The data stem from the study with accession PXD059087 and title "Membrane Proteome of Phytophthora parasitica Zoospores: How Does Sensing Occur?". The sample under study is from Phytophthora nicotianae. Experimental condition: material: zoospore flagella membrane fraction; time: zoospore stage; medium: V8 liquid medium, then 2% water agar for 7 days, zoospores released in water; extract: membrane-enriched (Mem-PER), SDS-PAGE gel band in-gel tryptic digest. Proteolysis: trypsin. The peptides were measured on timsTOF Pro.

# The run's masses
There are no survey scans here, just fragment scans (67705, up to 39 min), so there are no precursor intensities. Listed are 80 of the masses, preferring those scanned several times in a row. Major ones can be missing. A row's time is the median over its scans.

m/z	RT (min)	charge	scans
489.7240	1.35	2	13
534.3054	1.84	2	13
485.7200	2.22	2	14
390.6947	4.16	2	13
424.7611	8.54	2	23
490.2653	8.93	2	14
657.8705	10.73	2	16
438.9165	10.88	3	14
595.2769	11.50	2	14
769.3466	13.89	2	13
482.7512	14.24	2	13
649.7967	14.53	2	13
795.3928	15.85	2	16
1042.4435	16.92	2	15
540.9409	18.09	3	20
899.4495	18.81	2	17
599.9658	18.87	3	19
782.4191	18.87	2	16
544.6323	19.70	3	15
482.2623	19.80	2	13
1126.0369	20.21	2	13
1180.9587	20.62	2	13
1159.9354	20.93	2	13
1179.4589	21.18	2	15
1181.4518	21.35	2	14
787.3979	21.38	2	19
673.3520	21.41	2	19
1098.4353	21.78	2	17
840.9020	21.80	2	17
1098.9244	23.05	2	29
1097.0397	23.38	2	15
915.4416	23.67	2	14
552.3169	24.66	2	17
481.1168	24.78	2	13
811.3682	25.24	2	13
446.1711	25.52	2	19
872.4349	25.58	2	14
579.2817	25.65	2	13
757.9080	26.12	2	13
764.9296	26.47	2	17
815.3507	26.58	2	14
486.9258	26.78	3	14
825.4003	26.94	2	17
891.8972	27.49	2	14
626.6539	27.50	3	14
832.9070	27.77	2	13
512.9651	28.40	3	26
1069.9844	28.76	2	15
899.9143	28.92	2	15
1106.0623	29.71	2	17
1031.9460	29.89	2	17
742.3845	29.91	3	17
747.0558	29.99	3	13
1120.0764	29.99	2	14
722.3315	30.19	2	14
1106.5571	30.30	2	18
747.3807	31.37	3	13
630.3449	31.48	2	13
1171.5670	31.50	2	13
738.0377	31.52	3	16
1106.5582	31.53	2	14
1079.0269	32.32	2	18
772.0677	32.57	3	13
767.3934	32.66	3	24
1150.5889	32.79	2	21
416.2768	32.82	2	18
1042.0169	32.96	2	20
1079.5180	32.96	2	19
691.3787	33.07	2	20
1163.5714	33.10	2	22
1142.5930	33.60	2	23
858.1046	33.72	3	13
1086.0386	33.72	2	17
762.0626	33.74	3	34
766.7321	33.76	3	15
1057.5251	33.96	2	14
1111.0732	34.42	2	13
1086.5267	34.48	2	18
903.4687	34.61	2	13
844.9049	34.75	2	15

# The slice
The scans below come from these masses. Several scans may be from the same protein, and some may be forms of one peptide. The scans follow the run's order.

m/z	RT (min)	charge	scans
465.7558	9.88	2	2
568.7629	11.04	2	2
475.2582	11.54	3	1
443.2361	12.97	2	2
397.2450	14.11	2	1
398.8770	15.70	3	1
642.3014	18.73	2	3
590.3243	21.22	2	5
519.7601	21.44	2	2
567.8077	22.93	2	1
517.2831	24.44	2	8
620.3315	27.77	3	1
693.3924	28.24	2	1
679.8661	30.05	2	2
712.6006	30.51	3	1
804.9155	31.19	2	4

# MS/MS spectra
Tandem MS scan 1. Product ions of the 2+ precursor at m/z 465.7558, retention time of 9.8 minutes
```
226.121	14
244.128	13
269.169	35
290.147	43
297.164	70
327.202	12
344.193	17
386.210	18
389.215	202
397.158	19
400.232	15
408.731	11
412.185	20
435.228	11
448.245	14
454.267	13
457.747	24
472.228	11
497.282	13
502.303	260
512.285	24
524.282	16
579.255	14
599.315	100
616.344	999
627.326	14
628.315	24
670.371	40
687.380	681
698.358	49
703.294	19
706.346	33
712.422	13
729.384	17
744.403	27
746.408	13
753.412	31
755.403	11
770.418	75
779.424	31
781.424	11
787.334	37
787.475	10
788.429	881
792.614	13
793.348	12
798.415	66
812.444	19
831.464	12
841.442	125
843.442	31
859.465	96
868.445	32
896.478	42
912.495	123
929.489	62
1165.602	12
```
Peaks accounted for: [(290.147, "y_2 +DR"), (389.215, "y_3 +V"), (502.303, "y_4 +L"), (616.344, "y_5 +N"), (687.380, "y_6 +A"), (344.193, "y_6++"), (788.429, "y_7 +T"), (859.465, "y_8 +A"), (244.128, "b_3 +AAT"), (599.315, "y_5-NH3"), (770.418, "y_7-H2O"), (226.121, "b_3-H2O"), (412.185, "b_5-NH3"), (524.282, "b_6-H2O"), (327.202, "NLV internal")]
Call: AATANLVDR (very high, 99%)
From: Uncharacterized protein (AM587_10014839, W2NY22)

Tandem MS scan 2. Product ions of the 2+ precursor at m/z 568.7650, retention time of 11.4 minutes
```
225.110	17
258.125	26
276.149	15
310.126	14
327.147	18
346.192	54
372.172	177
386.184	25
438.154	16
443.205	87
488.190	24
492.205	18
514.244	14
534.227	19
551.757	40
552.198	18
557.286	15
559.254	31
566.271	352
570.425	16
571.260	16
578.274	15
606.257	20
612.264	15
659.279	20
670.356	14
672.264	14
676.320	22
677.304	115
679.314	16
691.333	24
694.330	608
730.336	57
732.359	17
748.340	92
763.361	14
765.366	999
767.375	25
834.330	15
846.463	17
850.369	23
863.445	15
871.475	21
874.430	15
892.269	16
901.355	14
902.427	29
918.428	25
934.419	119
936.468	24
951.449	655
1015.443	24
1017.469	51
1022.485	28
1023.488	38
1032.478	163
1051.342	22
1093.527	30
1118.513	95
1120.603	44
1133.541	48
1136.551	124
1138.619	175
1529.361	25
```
Peaks accounted for: [(566.271, "y_5"), (694.330, "y_6 +Q"), (765.366, "y_7 +A"), (951.449, "y_8 +W"), (1022.485, "y_9 +A"), (372.172, "b_3 +NAW"), (443.205, "b_4 +A"), (571.260, "b_5 +Q"), (677.304, "y_6-NH3"), (748.340, "y_7-NH3"), (934.419, "y_8-NH3"), (258.125, "AW internal"), (386.184, "WAQ internal")]
Call: NAWAQGYGNR (very high, 99%)
From: Uncharacterized protein (AM587_10014839, W2NY22)

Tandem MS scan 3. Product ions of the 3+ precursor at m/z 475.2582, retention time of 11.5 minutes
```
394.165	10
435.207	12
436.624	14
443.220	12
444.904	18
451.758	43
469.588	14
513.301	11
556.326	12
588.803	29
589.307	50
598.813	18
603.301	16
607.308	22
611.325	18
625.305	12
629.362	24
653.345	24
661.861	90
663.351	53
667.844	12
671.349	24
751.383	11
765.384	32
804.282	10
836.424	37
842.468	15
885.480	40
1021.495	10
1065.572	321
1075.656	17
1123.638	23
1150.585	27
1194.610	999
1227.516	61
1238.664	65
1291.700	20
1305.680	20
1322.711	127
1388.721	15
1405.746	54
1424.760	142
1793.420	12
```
Peaks accounted for: [(451.758, "y_7++"), (1065.572, "y_8 +Y"), (1194.610, "y_9 +E"), (1322.711, "y_10 +K"), (661.861, "y_10++"), (556.326, "y_4-NH3"), (671.349, "y_5-NH3"), (885.480, "y_7-NH3"), (588.803, "y_9-H2O++"), (1305.680, "y_10-NH3"), (653.345, "y_10-NH3++"), (394.165, "EYT internal")]
Call: TKEYTLDEIRR (high, 90%)
From: Uncharacterized protein (AM587_10014839, W2NY22)

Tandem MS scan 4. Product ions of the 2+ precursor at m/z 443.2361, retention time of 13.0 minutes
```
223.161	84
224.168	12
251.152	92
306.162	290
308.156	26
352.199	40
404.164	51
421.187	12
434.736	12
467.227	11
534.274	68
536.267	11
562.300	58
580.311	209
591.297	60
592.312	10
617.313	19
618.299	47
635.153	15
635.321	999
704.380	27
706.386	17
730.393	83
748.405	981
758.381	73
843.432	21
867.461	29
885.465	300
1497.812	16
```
Peaks accounted for: [(306.162, "y_2 +MR"), (421.187, "y_3 +D"), (534.274, "y_4 +L"), (635.321, "y_5 +T"), (748.405, "y_6 +L"), (251.152, "b_2 +HL"), (352.199, "b_3 +T"), (580.311, "b_5 +LD"), (404.164, "y_3-NH3"), (617.313, "y_5-H2O"), (618.299, "y_5-NH3"), (730.393, "y_6-H2O"), (562.300, "b_5-H2O"), (885.465, "precursor")]
Call: HLTLDMR (very high, 99%)
From: Large ribosomal subunit protein uL6 alpha-beta domain-containing protein (L914_13817, W2KPB4)

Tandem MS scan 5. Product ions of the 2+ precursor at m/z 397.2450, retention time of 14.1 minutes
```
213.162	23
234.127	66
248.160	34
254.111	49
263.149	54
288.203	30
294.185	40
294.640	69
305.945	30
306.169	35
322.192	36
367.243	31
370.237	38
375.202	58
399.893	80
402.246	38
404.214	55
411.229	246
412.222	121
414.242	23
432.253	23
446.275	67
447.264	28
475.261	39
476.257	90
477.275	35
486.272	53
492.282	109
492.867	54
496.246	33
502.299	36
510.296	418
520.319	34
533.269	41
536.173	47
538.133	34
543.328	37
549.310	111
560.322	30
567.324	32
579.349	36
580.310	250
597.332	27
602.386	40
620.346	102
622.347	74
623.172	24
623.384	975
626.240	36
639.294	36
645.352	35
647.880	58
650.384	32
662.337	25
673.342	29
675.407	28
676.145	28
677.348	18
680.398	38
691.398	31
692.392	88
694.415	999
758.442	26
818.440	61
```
Peaks accounted for: [(248.160, "y_2 +TK"), (411.229, "y_3 +Y"), (510.296, "y_4 +V"), (623.384, "y_5 +L"), (694.415, "y_6 +A"), (492.282, "y_4-H2O"), (213.162, "LV internal"), (447.264, "ALVY internal"), (477.275, "LVYT internal")]
Call: VALVYTK (moderate, 80%); alternatively other (very low, 20%)
From: Dysferlin protein (AM587_10007903, A0A0W8DDU0), if the peptide is right

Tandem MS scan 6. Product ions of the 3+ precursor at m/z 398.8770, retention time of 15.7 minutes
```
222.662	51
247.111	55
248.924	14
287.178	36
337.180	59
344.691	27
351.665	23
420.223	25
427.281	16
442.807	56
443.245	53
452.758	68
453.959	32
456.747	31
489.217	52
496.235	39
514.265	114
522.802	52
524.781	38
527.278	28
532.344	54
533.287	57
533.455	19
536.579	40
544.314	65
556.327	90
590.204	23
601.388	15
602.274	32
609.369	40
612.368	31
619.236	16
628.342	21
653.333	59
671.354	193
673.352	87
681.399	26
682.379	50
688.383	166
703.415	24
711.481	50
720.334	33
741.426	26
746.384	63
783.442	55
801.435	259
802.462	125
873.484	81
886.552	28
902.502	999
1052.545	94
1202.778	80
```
Peaks accounted for: [(287.178, "y_4++"), (688.383, "y_5 +D"), (344.691, "y_5++"), (902.502, "y_7 +TL"), (533.287, "y_8++ +Y"), (427.281, "y_3-NH3"), (556.327, "y_4-NH3"), (671.354, "y_5-NH3"), (783.442, "y_6-H2O"), (443.245, "y_7-NH3++"), (524.781, "y_8-NH3++"), (514.265, "DEIR internal")]
Call: EYTLDEIRR (very high, 98%)
From: Uncharacterized protein (AM587_10014839, W2NY22)

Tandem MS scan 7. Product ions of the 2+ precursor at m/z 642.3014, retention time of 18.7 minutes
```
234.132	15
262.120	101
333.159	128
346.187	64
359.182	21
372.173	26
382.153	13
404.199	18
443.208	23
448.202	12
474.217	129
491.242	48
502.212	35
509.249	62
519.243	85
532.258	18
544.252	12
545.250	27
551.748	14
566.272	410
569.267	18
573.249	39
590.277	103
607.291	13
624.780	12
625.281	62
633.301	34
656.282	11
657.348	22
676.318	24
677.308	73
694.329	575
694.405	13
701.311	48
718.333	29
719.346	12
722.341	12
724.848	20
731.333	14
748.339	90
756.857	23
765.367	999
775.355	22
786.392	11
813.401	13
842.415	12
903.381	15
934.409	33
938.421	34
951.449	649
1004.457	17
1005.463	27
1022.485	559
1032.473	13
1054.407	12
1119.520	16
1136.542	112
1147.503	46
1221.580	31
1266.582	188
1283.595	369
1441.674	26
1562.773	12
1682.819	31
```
Relative to scan 2, the neutral mass is about 147.07 Da heavier. Shared peaks include scan 2's y_5, y_6, y_7, y_8 and y_9. Moved by the same mass: that scan's b_3 to 519.243 (b_4 here), b_4 to 590.277 (b_5 here), b_5 to 718.333 (b_6 here).
Peaks accounted for: [(346.187, "y_3 +GNR"), (509.249, "y_4 +Y"), (566.272, "y_5 +G"), (694.329, "y_6 +Q"), (765.367, "y_7 +A"), (951.449, "y_8 +W"), (1022.485, "y_9 +A"), (1136.542, "y_10 +N"), (262.120, "b_2 +FN"), (333.159, "b_3 +A"), (519.243, "b_4 +W"), (590.277, "b_5 +A"), (718.333, "b_6 +Q"), (775.355, "b_7 +G"), (938.421, "b_8 +Y"), (491.242, "y_4-H2O"), (677.308, "y_6-NH3"), (748.339, "y_7-NH3"), (934.409, "y_8-NH3"), (1005.463, "y_9-NH3"), (502.212, "b_4-NH3"), (573.249, "b_5-NH3"), (701.311, "b_6-NH3"), (633.301, "precursor-H2O++"), (1283.595, "precursor"), (443.208, "NAWA internal")]
Call: FNAWAQGYGNR (very high, 99%)
From: Uncharacterized protein (AM587_10014839, W2NY22)

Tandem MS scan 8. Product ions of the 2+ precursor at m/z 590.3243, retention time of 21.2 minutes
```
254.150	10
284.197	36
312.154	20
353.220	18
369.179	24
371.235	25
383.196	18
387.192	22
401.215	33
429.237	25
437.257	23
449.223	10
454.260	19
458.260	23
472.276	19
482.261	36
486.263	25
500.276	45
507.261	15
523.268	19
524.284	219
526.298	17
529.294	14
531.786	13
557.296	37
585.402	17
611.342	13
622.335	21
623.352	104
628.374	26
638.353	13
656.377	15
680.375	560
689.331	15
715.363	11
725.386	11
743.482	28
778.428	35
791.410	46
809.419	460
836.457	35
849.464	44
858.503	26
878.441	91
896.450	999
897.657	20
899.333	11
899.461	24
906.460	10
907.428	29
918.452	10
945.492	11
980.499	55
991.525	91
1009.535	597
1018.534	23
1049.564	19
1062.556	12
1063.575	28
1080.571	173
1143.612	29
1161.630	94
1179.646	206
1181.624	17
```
Peaks accounted for: [(437.257, "y_3 +YVR"), (524.284, "y_4 +S"), (623.352, "y_5 +V"), (680.375, "y_6 +G"), (809.419, "y_7 +E"), (896.450, "y_8 +S"), (1009.535, "y_9 +L"), (1080.571, "y_10 +A"), (284.197, "b_3 +VAL"), (500.276, "b_5 +SE"), (557.296, "b_6 +G"), (906.460, "b_9 +VSY"), (507.261, "y_4-NH3"), (791.410, "y_7-H2O"), (878.441, "y_8-H2O"), (991.525, "y_9-H2O"), (1062.556, "y_10-H2O"), (531.786, "y_10-H2O++"), (353.220, "b_4-H2O"), (482.261, "b_5-H2O"), (638.353, "b_7-H2O"), (725.386, "b_8-H2O"), (472.276, "a_5"), (1179.646, "precursor"), (387.192, "LSEG internal")]
Call: VALSEGVSYVR (very high, 99%)
From: Large ribosomal subunit protein uL6 alpha-beta domain-containing protein (L914_13817, W2KPB4)

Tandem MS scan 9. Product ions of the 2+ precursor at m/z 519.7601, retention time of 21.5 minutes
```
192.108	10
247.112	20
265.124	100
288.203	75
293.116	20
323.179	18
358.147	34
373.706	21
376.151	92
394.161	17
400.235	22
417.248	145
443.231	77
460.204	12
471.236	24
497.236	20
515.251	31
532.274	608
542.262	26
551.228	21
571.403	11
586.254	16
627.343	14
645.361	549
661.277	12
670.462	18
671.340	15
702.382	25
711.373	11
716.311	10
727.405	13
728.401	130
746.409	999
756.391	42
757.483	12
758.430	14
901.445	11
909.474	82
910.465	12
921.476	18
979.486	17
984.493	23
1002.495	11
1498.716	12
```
Peaks accounted for: [(288.203, "y_2 +IR"), (417.248, "y_3 +E"), (532.274, "y_4 +D"), (645.361, "y_5 +L"), (323.179, "y_5++"), (746.409, "y_6 +T"), (373.706, "y_6++"), (909.474, "y_7 +Y"), (293.116, "b_2 +EY"), (394.161, "b_3 +T"), (515.251, "y_4-NH3"), (627.343, "y_5-H2O"), (728.401, "y_6-H2O"), (376.151, "b_3-H2O")]
Call: EYTLDEIR (very high, 99%)
From: Uncharacterized protein (AM587_10014839, W2NY22)

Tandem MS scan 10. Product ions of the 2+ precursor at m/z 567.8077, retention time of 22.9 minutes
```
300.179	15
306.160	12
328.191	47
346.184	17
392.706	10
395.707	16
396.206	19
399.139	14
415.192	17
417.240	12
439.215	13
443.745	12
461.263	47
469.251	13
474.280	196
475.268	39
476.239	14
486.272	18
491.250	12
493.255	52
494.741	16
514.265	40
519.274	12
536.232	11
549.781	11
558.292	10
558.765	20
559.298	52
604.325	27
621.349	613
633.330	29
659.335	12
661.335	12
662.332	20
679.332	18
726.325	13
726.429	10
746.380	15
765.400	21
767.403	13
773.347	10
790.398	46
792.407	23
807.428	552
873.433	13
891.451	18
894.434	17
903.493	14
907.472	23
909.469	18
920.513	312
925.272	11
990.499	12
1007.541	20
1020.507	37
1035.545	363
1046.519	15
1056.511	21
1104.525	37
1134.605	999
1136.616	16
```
Peaks accounted for: [(474.280, "y_4"), (621.349, "y_5 +F"), (807.428, "y_6 +W"), (920.513, "y_7 +L"), (1035.545, "y_8 +D"), (328.191, "b_3 +VDL"), (514.265, "b_4 +W"), (661.335, "b_5 +F"), (604.325, "y_5-NH3"), (790.398, "y_6-NH3"), (395.707, "y_6-NH3++"), (903.493, "y_7-NH3"), (486.272, "a_4"), (559.298, "precursor-NH3++"), (1134.605, "precursor")]
Call: VDLWFGNRK (very high, 99%)
From: Large ribosomal subunit protein uL6 alpha-beta domain-containing protein (L914_13817, W2KPB4)

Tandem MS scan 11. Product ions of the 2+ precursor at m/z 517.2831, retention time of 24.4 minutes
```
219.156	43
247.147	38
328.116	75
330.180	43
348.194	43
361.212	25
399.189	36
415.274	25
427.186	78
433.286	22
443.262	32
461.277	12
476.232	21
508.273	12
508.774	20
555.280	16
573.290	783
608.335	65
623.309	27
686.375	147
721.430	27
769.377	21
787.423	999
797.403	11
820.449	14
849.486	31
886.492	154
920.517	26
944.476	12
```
Peaks accounted for: [(361.212, "y_3 +DVK"), (476.232, "y_4 +D"), (573.290, "y_5 +P"), (686.375, "y_6 +I"), (787.423, "y_7 +T"), (886.492, "y_8 +V"), (247.147, "b_2 +FV"), (348.194, "b_3 +T"), (461.277, "b_4 +I"), (555.280, "y_5-H2O"), (330.180, "b_3-H2O"), (443.262, "b_4-H2O"), (433.286, "a_4"), (508.273, "precursor-H2O++"), (508.774, "precursor-NH3++"), (328.116, "PDD internal"), (427.186, "PDDV internal")]
Call: FVTIPDDVK (very high, 99%)
From: Large ribosomal subunit protein uL6 alpha-beta domain-containing protein (L914_13817, W2KPB4)

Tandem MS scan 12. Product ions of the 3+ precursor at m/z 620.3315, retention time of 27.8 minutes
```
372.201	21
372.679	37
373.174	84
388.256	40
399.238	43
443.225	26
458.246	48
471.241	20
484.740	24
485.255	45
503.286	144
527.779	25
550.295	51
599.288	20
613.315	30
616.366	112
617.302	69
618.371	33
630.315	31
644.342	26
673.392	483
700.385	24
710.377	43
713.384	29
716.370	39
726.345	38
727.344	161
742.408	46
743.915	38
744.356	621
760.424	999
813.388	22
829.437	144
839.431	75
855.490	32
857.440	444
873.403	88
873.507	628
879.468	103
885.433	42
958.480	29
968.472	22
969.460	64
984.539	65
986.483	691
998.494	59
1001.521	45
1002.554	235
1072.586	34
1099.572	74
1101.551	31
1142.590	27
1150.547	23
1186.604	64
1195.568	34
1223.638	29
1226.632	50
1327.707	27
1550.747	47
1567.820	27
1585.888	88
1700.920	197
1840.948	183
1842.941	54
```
Peaks accounted for: [(388.256, "y_3 +LQK"), (503.286, "y_4 +D"), (616.366, "y_5 +I"), (673.392, "y_6 +G"), (760.424, "y_7 +S"), (873.507, "y_8 +L"), (1002.554, "y_9 +E"), (743.915, "y_13++"), (1585.888, "y_14 +V"), (1700.920, "y_15 +D"), (879.468, "y_16++ +G"), (373.174, "b_4"), (744.356, "b_7 +KDQ"), (372.679, "b_7++"), (857.440, "b_8 +I"), (986.483, "b_9 +E"), (1099.572, "b_10 +L"), (550.295, "b_10++"), (1186.604, "b_11 +S"), (742.408, "y_7-H2O"), (372.201, "y_7-NH3++"), (855.490, "y_8-H2O"), (984.539, "y_9-H2O"), (726.345, "b_7-H2O"), (839.431, "b_8-H2O"), (968.472, "b_9-H2O"), (969.460, "b_9-NH3"), (484.740, "b_9-H2O++"), (613.315, "b_12-H2O++")]
Call: TGDVKDQIELSGIDLQK (very high, 99%)
From: Large ribosomal subunit protein uL6 alpha-beta domain-containing protein (L914_13817, W2KPB4)

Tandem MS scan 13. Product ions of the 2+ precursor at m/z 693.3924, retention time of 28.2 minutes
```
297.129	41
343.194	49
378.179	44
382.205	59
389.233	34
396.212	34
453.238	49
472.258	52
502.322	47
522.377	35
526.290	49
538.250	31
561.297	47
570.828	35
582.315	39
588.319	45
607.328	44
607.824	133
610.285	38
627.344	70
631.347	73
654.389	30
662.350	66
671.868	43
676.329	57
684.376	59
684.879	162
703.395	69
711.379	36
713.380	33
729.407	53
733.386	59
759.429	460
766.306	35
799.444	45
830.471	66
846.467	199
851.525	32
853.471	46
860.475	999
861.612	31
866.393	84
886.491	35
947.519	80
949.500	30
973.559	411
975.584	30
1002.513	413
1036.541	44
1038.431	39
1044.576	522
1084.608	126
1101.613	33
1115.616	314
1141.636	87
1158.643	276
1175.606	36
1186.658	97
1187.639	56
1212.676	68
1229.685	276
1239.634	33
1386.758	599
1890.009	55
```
Peaks accounted for: [(389.233, "y_3 +ELK"), (502.322, "y_4 +L"), (759.429, "y_7 +GAE"), (860.475, "y_8 +T"), (973.559, "y_9 +L"), (1101.613, "y_10 +Q"), (1158.643, "y_11 +G"), (1229.685, "y_12 +A"), (526.290, "b_6"), (627.344, "b_7 +T"), (684.376, "b_8 +G"), (1239.634, "b_13"), (1084.608, "y_10-NH3"), (570.828, "y_11-H2O++"), (684.879, "precursor-NH3++")]
Call: GVAGQLTGAELELK (very high, 99%)
From: Dysferlin protein (AM587_10007903, A0A0W8DDU0)
Looks chimeric with: SIAAPTITASLDAR [z=2] - y_5 561.297, y_7 733.386, y_8 846.467, y_9 947.519, y_10 1044.576

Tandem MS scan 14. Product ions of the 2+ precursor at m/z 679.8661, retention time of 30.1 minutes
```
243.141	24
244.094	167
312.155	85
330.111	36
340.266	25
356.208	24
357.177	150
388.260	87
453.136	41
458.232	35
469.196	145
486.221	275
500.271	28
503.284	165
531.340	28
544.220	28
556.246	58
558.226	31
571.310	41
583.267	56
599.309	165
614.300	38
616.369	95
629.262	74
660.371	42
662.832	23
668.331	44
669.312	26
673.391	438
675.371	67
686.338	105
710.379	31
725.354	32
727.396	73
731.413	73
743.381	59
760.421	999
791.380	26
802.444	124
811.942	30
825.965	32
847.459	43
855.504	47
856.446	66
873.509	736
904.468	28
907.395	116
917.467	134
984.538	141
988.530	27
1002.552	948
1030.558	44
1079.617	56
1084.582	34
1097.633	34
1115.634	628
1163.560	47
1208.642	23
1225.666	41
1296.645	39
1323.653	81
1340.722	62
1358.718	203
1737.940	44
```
Against scan 12, this peptide measures about 500.26 Da lighter. The peaks in common include that scan's y_3, y_4, y_5, y_6, y_7, y_8 and y_9. Moved by the same mass: scan 12's b_7 to 244.094 (b_2 here), b_8 to 357.177 (b_3 here), b_9 to 486.221 (b_4 here), b_10 to 599.309 (b_5 here), b_11 to 686.338 (b_6 here).
Peaks accounted for: [(388.260, "y_3 +LQK"), (503.284, "y_4 +D"), (616.369, "y_5 +I"), (673.391, "y_6 +G"), (760.421, "y_7 +S"), (873.509, "y_8 +L"), (1002.552, "y_9 +E"), (1115.634, "y_10 +I"), (244.094, "b_2 +DQ"), (357.177, "b_3 +I"), (486.221, "b_4 +E"), (599.309, "b_5 +L"), (686.338, "b_6 +S"), (856.446, "b_8 +GI"), (855.504, "y_8-H2O"), (984.538, "y_9-H2O"), (1097.633, "y_10-H2O"), (469.196, "b_4-NH3"), (668.331, "b_6-H2O"), (669.312, "b_6-NH3"), (725.354, "b_7-H2O"), (571.310, "a_5"), (1358.718, "precursor")]
Call: DQIELSGIDLQK (very high, 99%)
From: Large ribosomal subunit protein uL6 alpha-beta domain-containing protein (L914_13817, W2KPB4)

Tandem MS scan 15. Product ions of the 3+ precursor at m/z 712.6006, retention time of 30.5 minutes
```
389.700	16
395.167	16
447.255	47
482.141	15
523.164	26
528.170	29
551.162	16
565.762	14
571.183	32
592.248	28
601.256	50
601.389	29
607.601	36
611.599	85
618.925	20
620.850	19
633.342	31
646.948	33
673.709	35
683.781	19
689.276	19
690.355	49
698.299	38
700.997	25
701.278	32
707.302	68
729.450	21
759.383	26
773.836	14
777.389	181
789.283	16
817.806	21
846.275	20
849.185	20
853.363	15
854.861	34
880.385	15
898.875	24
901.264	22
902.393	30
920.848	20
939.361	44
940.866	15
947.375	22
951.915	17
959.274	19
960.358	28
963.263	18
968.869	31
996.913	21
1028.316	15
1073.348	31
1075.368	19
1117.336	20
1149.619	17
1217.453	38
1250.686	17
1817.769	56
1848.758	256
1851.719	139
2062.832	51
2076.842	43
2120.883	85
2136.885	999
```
Peaks accounted for: none
Call: unassigned

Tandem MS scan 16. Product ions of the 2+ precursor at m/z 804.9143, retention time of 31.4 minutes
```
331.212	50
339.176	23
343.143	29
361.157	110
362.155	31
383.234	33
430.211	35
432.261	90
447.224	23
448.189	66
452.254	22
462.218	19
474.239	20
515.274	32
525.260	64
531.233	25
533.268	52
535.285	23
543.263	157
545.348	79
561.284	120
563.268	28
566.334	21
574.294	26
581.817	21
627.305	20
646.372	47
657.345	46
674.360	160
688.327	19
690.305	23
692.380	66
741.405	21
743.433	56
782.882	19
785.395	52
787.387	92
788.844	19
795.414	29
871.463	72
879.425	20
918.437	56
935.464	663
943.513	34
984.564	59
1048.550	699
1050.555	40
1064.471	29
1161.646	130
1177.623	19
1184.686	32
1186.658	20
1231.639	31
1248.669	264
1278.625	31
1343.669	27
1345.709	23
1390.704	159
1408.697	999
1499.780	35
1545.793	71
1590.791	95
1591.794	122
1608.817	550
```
Peaks accounted for: [(331.212, "y_3 +GVR"), (432.261, "y_4 +T"), (545.348, "y_5 +I"), (692.380, "y_6 +M[+15.9949]"), (935.464, "y_8 +EN"), (1048.550, "y_9 +I"), (1161.646, "y_10 +L"), (1248.669, "y_11 +S"), (1408.697, "y_12 +C[+57.0215]"), (361.157, "b_3 +TVC[+57.0215]"), (448.189, "b_4 +S"), (561.284, "b_5 +L"), (674.360, "b_6 +I"), (1064.471, "b_9 +ENM[+15.9949]"), (1278.625, "b_11 +IT"), (918.437, "y_8-NH3"), (1231.639, "y_11-NH3"), (1390.704, "y_12-H2O"), (343.143, "b_3-H2O"), (543.263, "b_5-H2O"), (785.395, "b_7-H2O"), (1608.817, "precursor"), (474.239, "C[+57.0215]SLI internal")]
Call: TVC[+57.0215]SLIENM[+15.9949]ITGVR (very high, 99%)
From: Large ribosomal subunit protein uL6 alpha-beta domain-containing protein (L914_13817, W2KPB4)

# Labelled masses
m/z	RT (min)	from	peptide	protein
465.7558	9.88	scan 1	AATANLVDR	Uncharacterized protein (W2NY22)
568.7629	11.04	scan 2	NAWAQGYGNR	Uncharacterized protein (W2NY22)
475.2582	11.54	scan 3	TKEYTLDEIRR	Uncharacterized protein (W2NY22)
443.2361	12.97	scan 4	HLTLDMR	Large ribosomal subunit protein uL6 alpha-beta domain-containing protein (W2KPB4)
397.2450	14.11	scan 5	VALVYTK (uncertain)	Dysferlin protein (A0A0W8DDU0), if the peptide is right
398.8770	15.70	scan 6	EYTLDEIRR	Uncharacterized protein (W2NY22)
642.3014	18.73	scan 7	FNAWAQGYGNR	Uncharacterized protein (W2NY22)
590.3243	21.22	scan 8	VALSEGVSYVR	Large ribosomal subunit protein uL6 alpha-beta domain-containing protein (W2KPB4)
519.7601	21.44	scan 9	EYTLDEIR	Uncharacterized protein (W2NY22)
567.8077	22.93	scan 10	VDLWFGNRK	Large ribosomal subunit protein uL6 alpha-beta domain-containing protein (W2KPB4)
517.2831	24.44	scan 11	FVTIPDDVK	Large ribosomal subunit protein uL6 alpha-beta domain-containing protein (W2KPB4)
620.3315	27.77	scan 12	TGDVKDQIELSGIDLQK	Large ribosomal subunit protein uL6 alpha-beta domain-containing protein (W2KPB4)
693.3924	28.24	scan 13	GVAGQLTGAELELK	Dysferlin protein (A0A0W8DDU0)
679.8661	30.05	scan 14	DQIELSGIDLQK	Large ribosomal subunit protein uL6 alpha-beta domain-containing protein (W2KPB4)
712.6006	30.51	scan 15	unassigned	-
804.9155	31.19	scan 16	TVC[+57.0215]SLIENM[+15.9949]ITGVR	Large ribosomal subunit protein uL6 alpha-beta domain-containing protein (W2KPB4)

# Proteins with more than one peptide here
- Scans 1, 2, 3, 6, 7 and 9: 6 peptides of Uncharacterized protein (AM587_10014839, W2NY22). These scans cover residues 2-12, 30-38 and 55-65 of its 107 residues.
- Scans 4, 8, 10, 11, 12, 14 and 16: 7 peptides of Large ribosomal subunit protein uL6 alpha-beta domain-containing protein (L914_13817, W2KPB4). These scans cover residues 10-18, 41-47, 56-64, 71-84 and 123-150 of its 189 residues.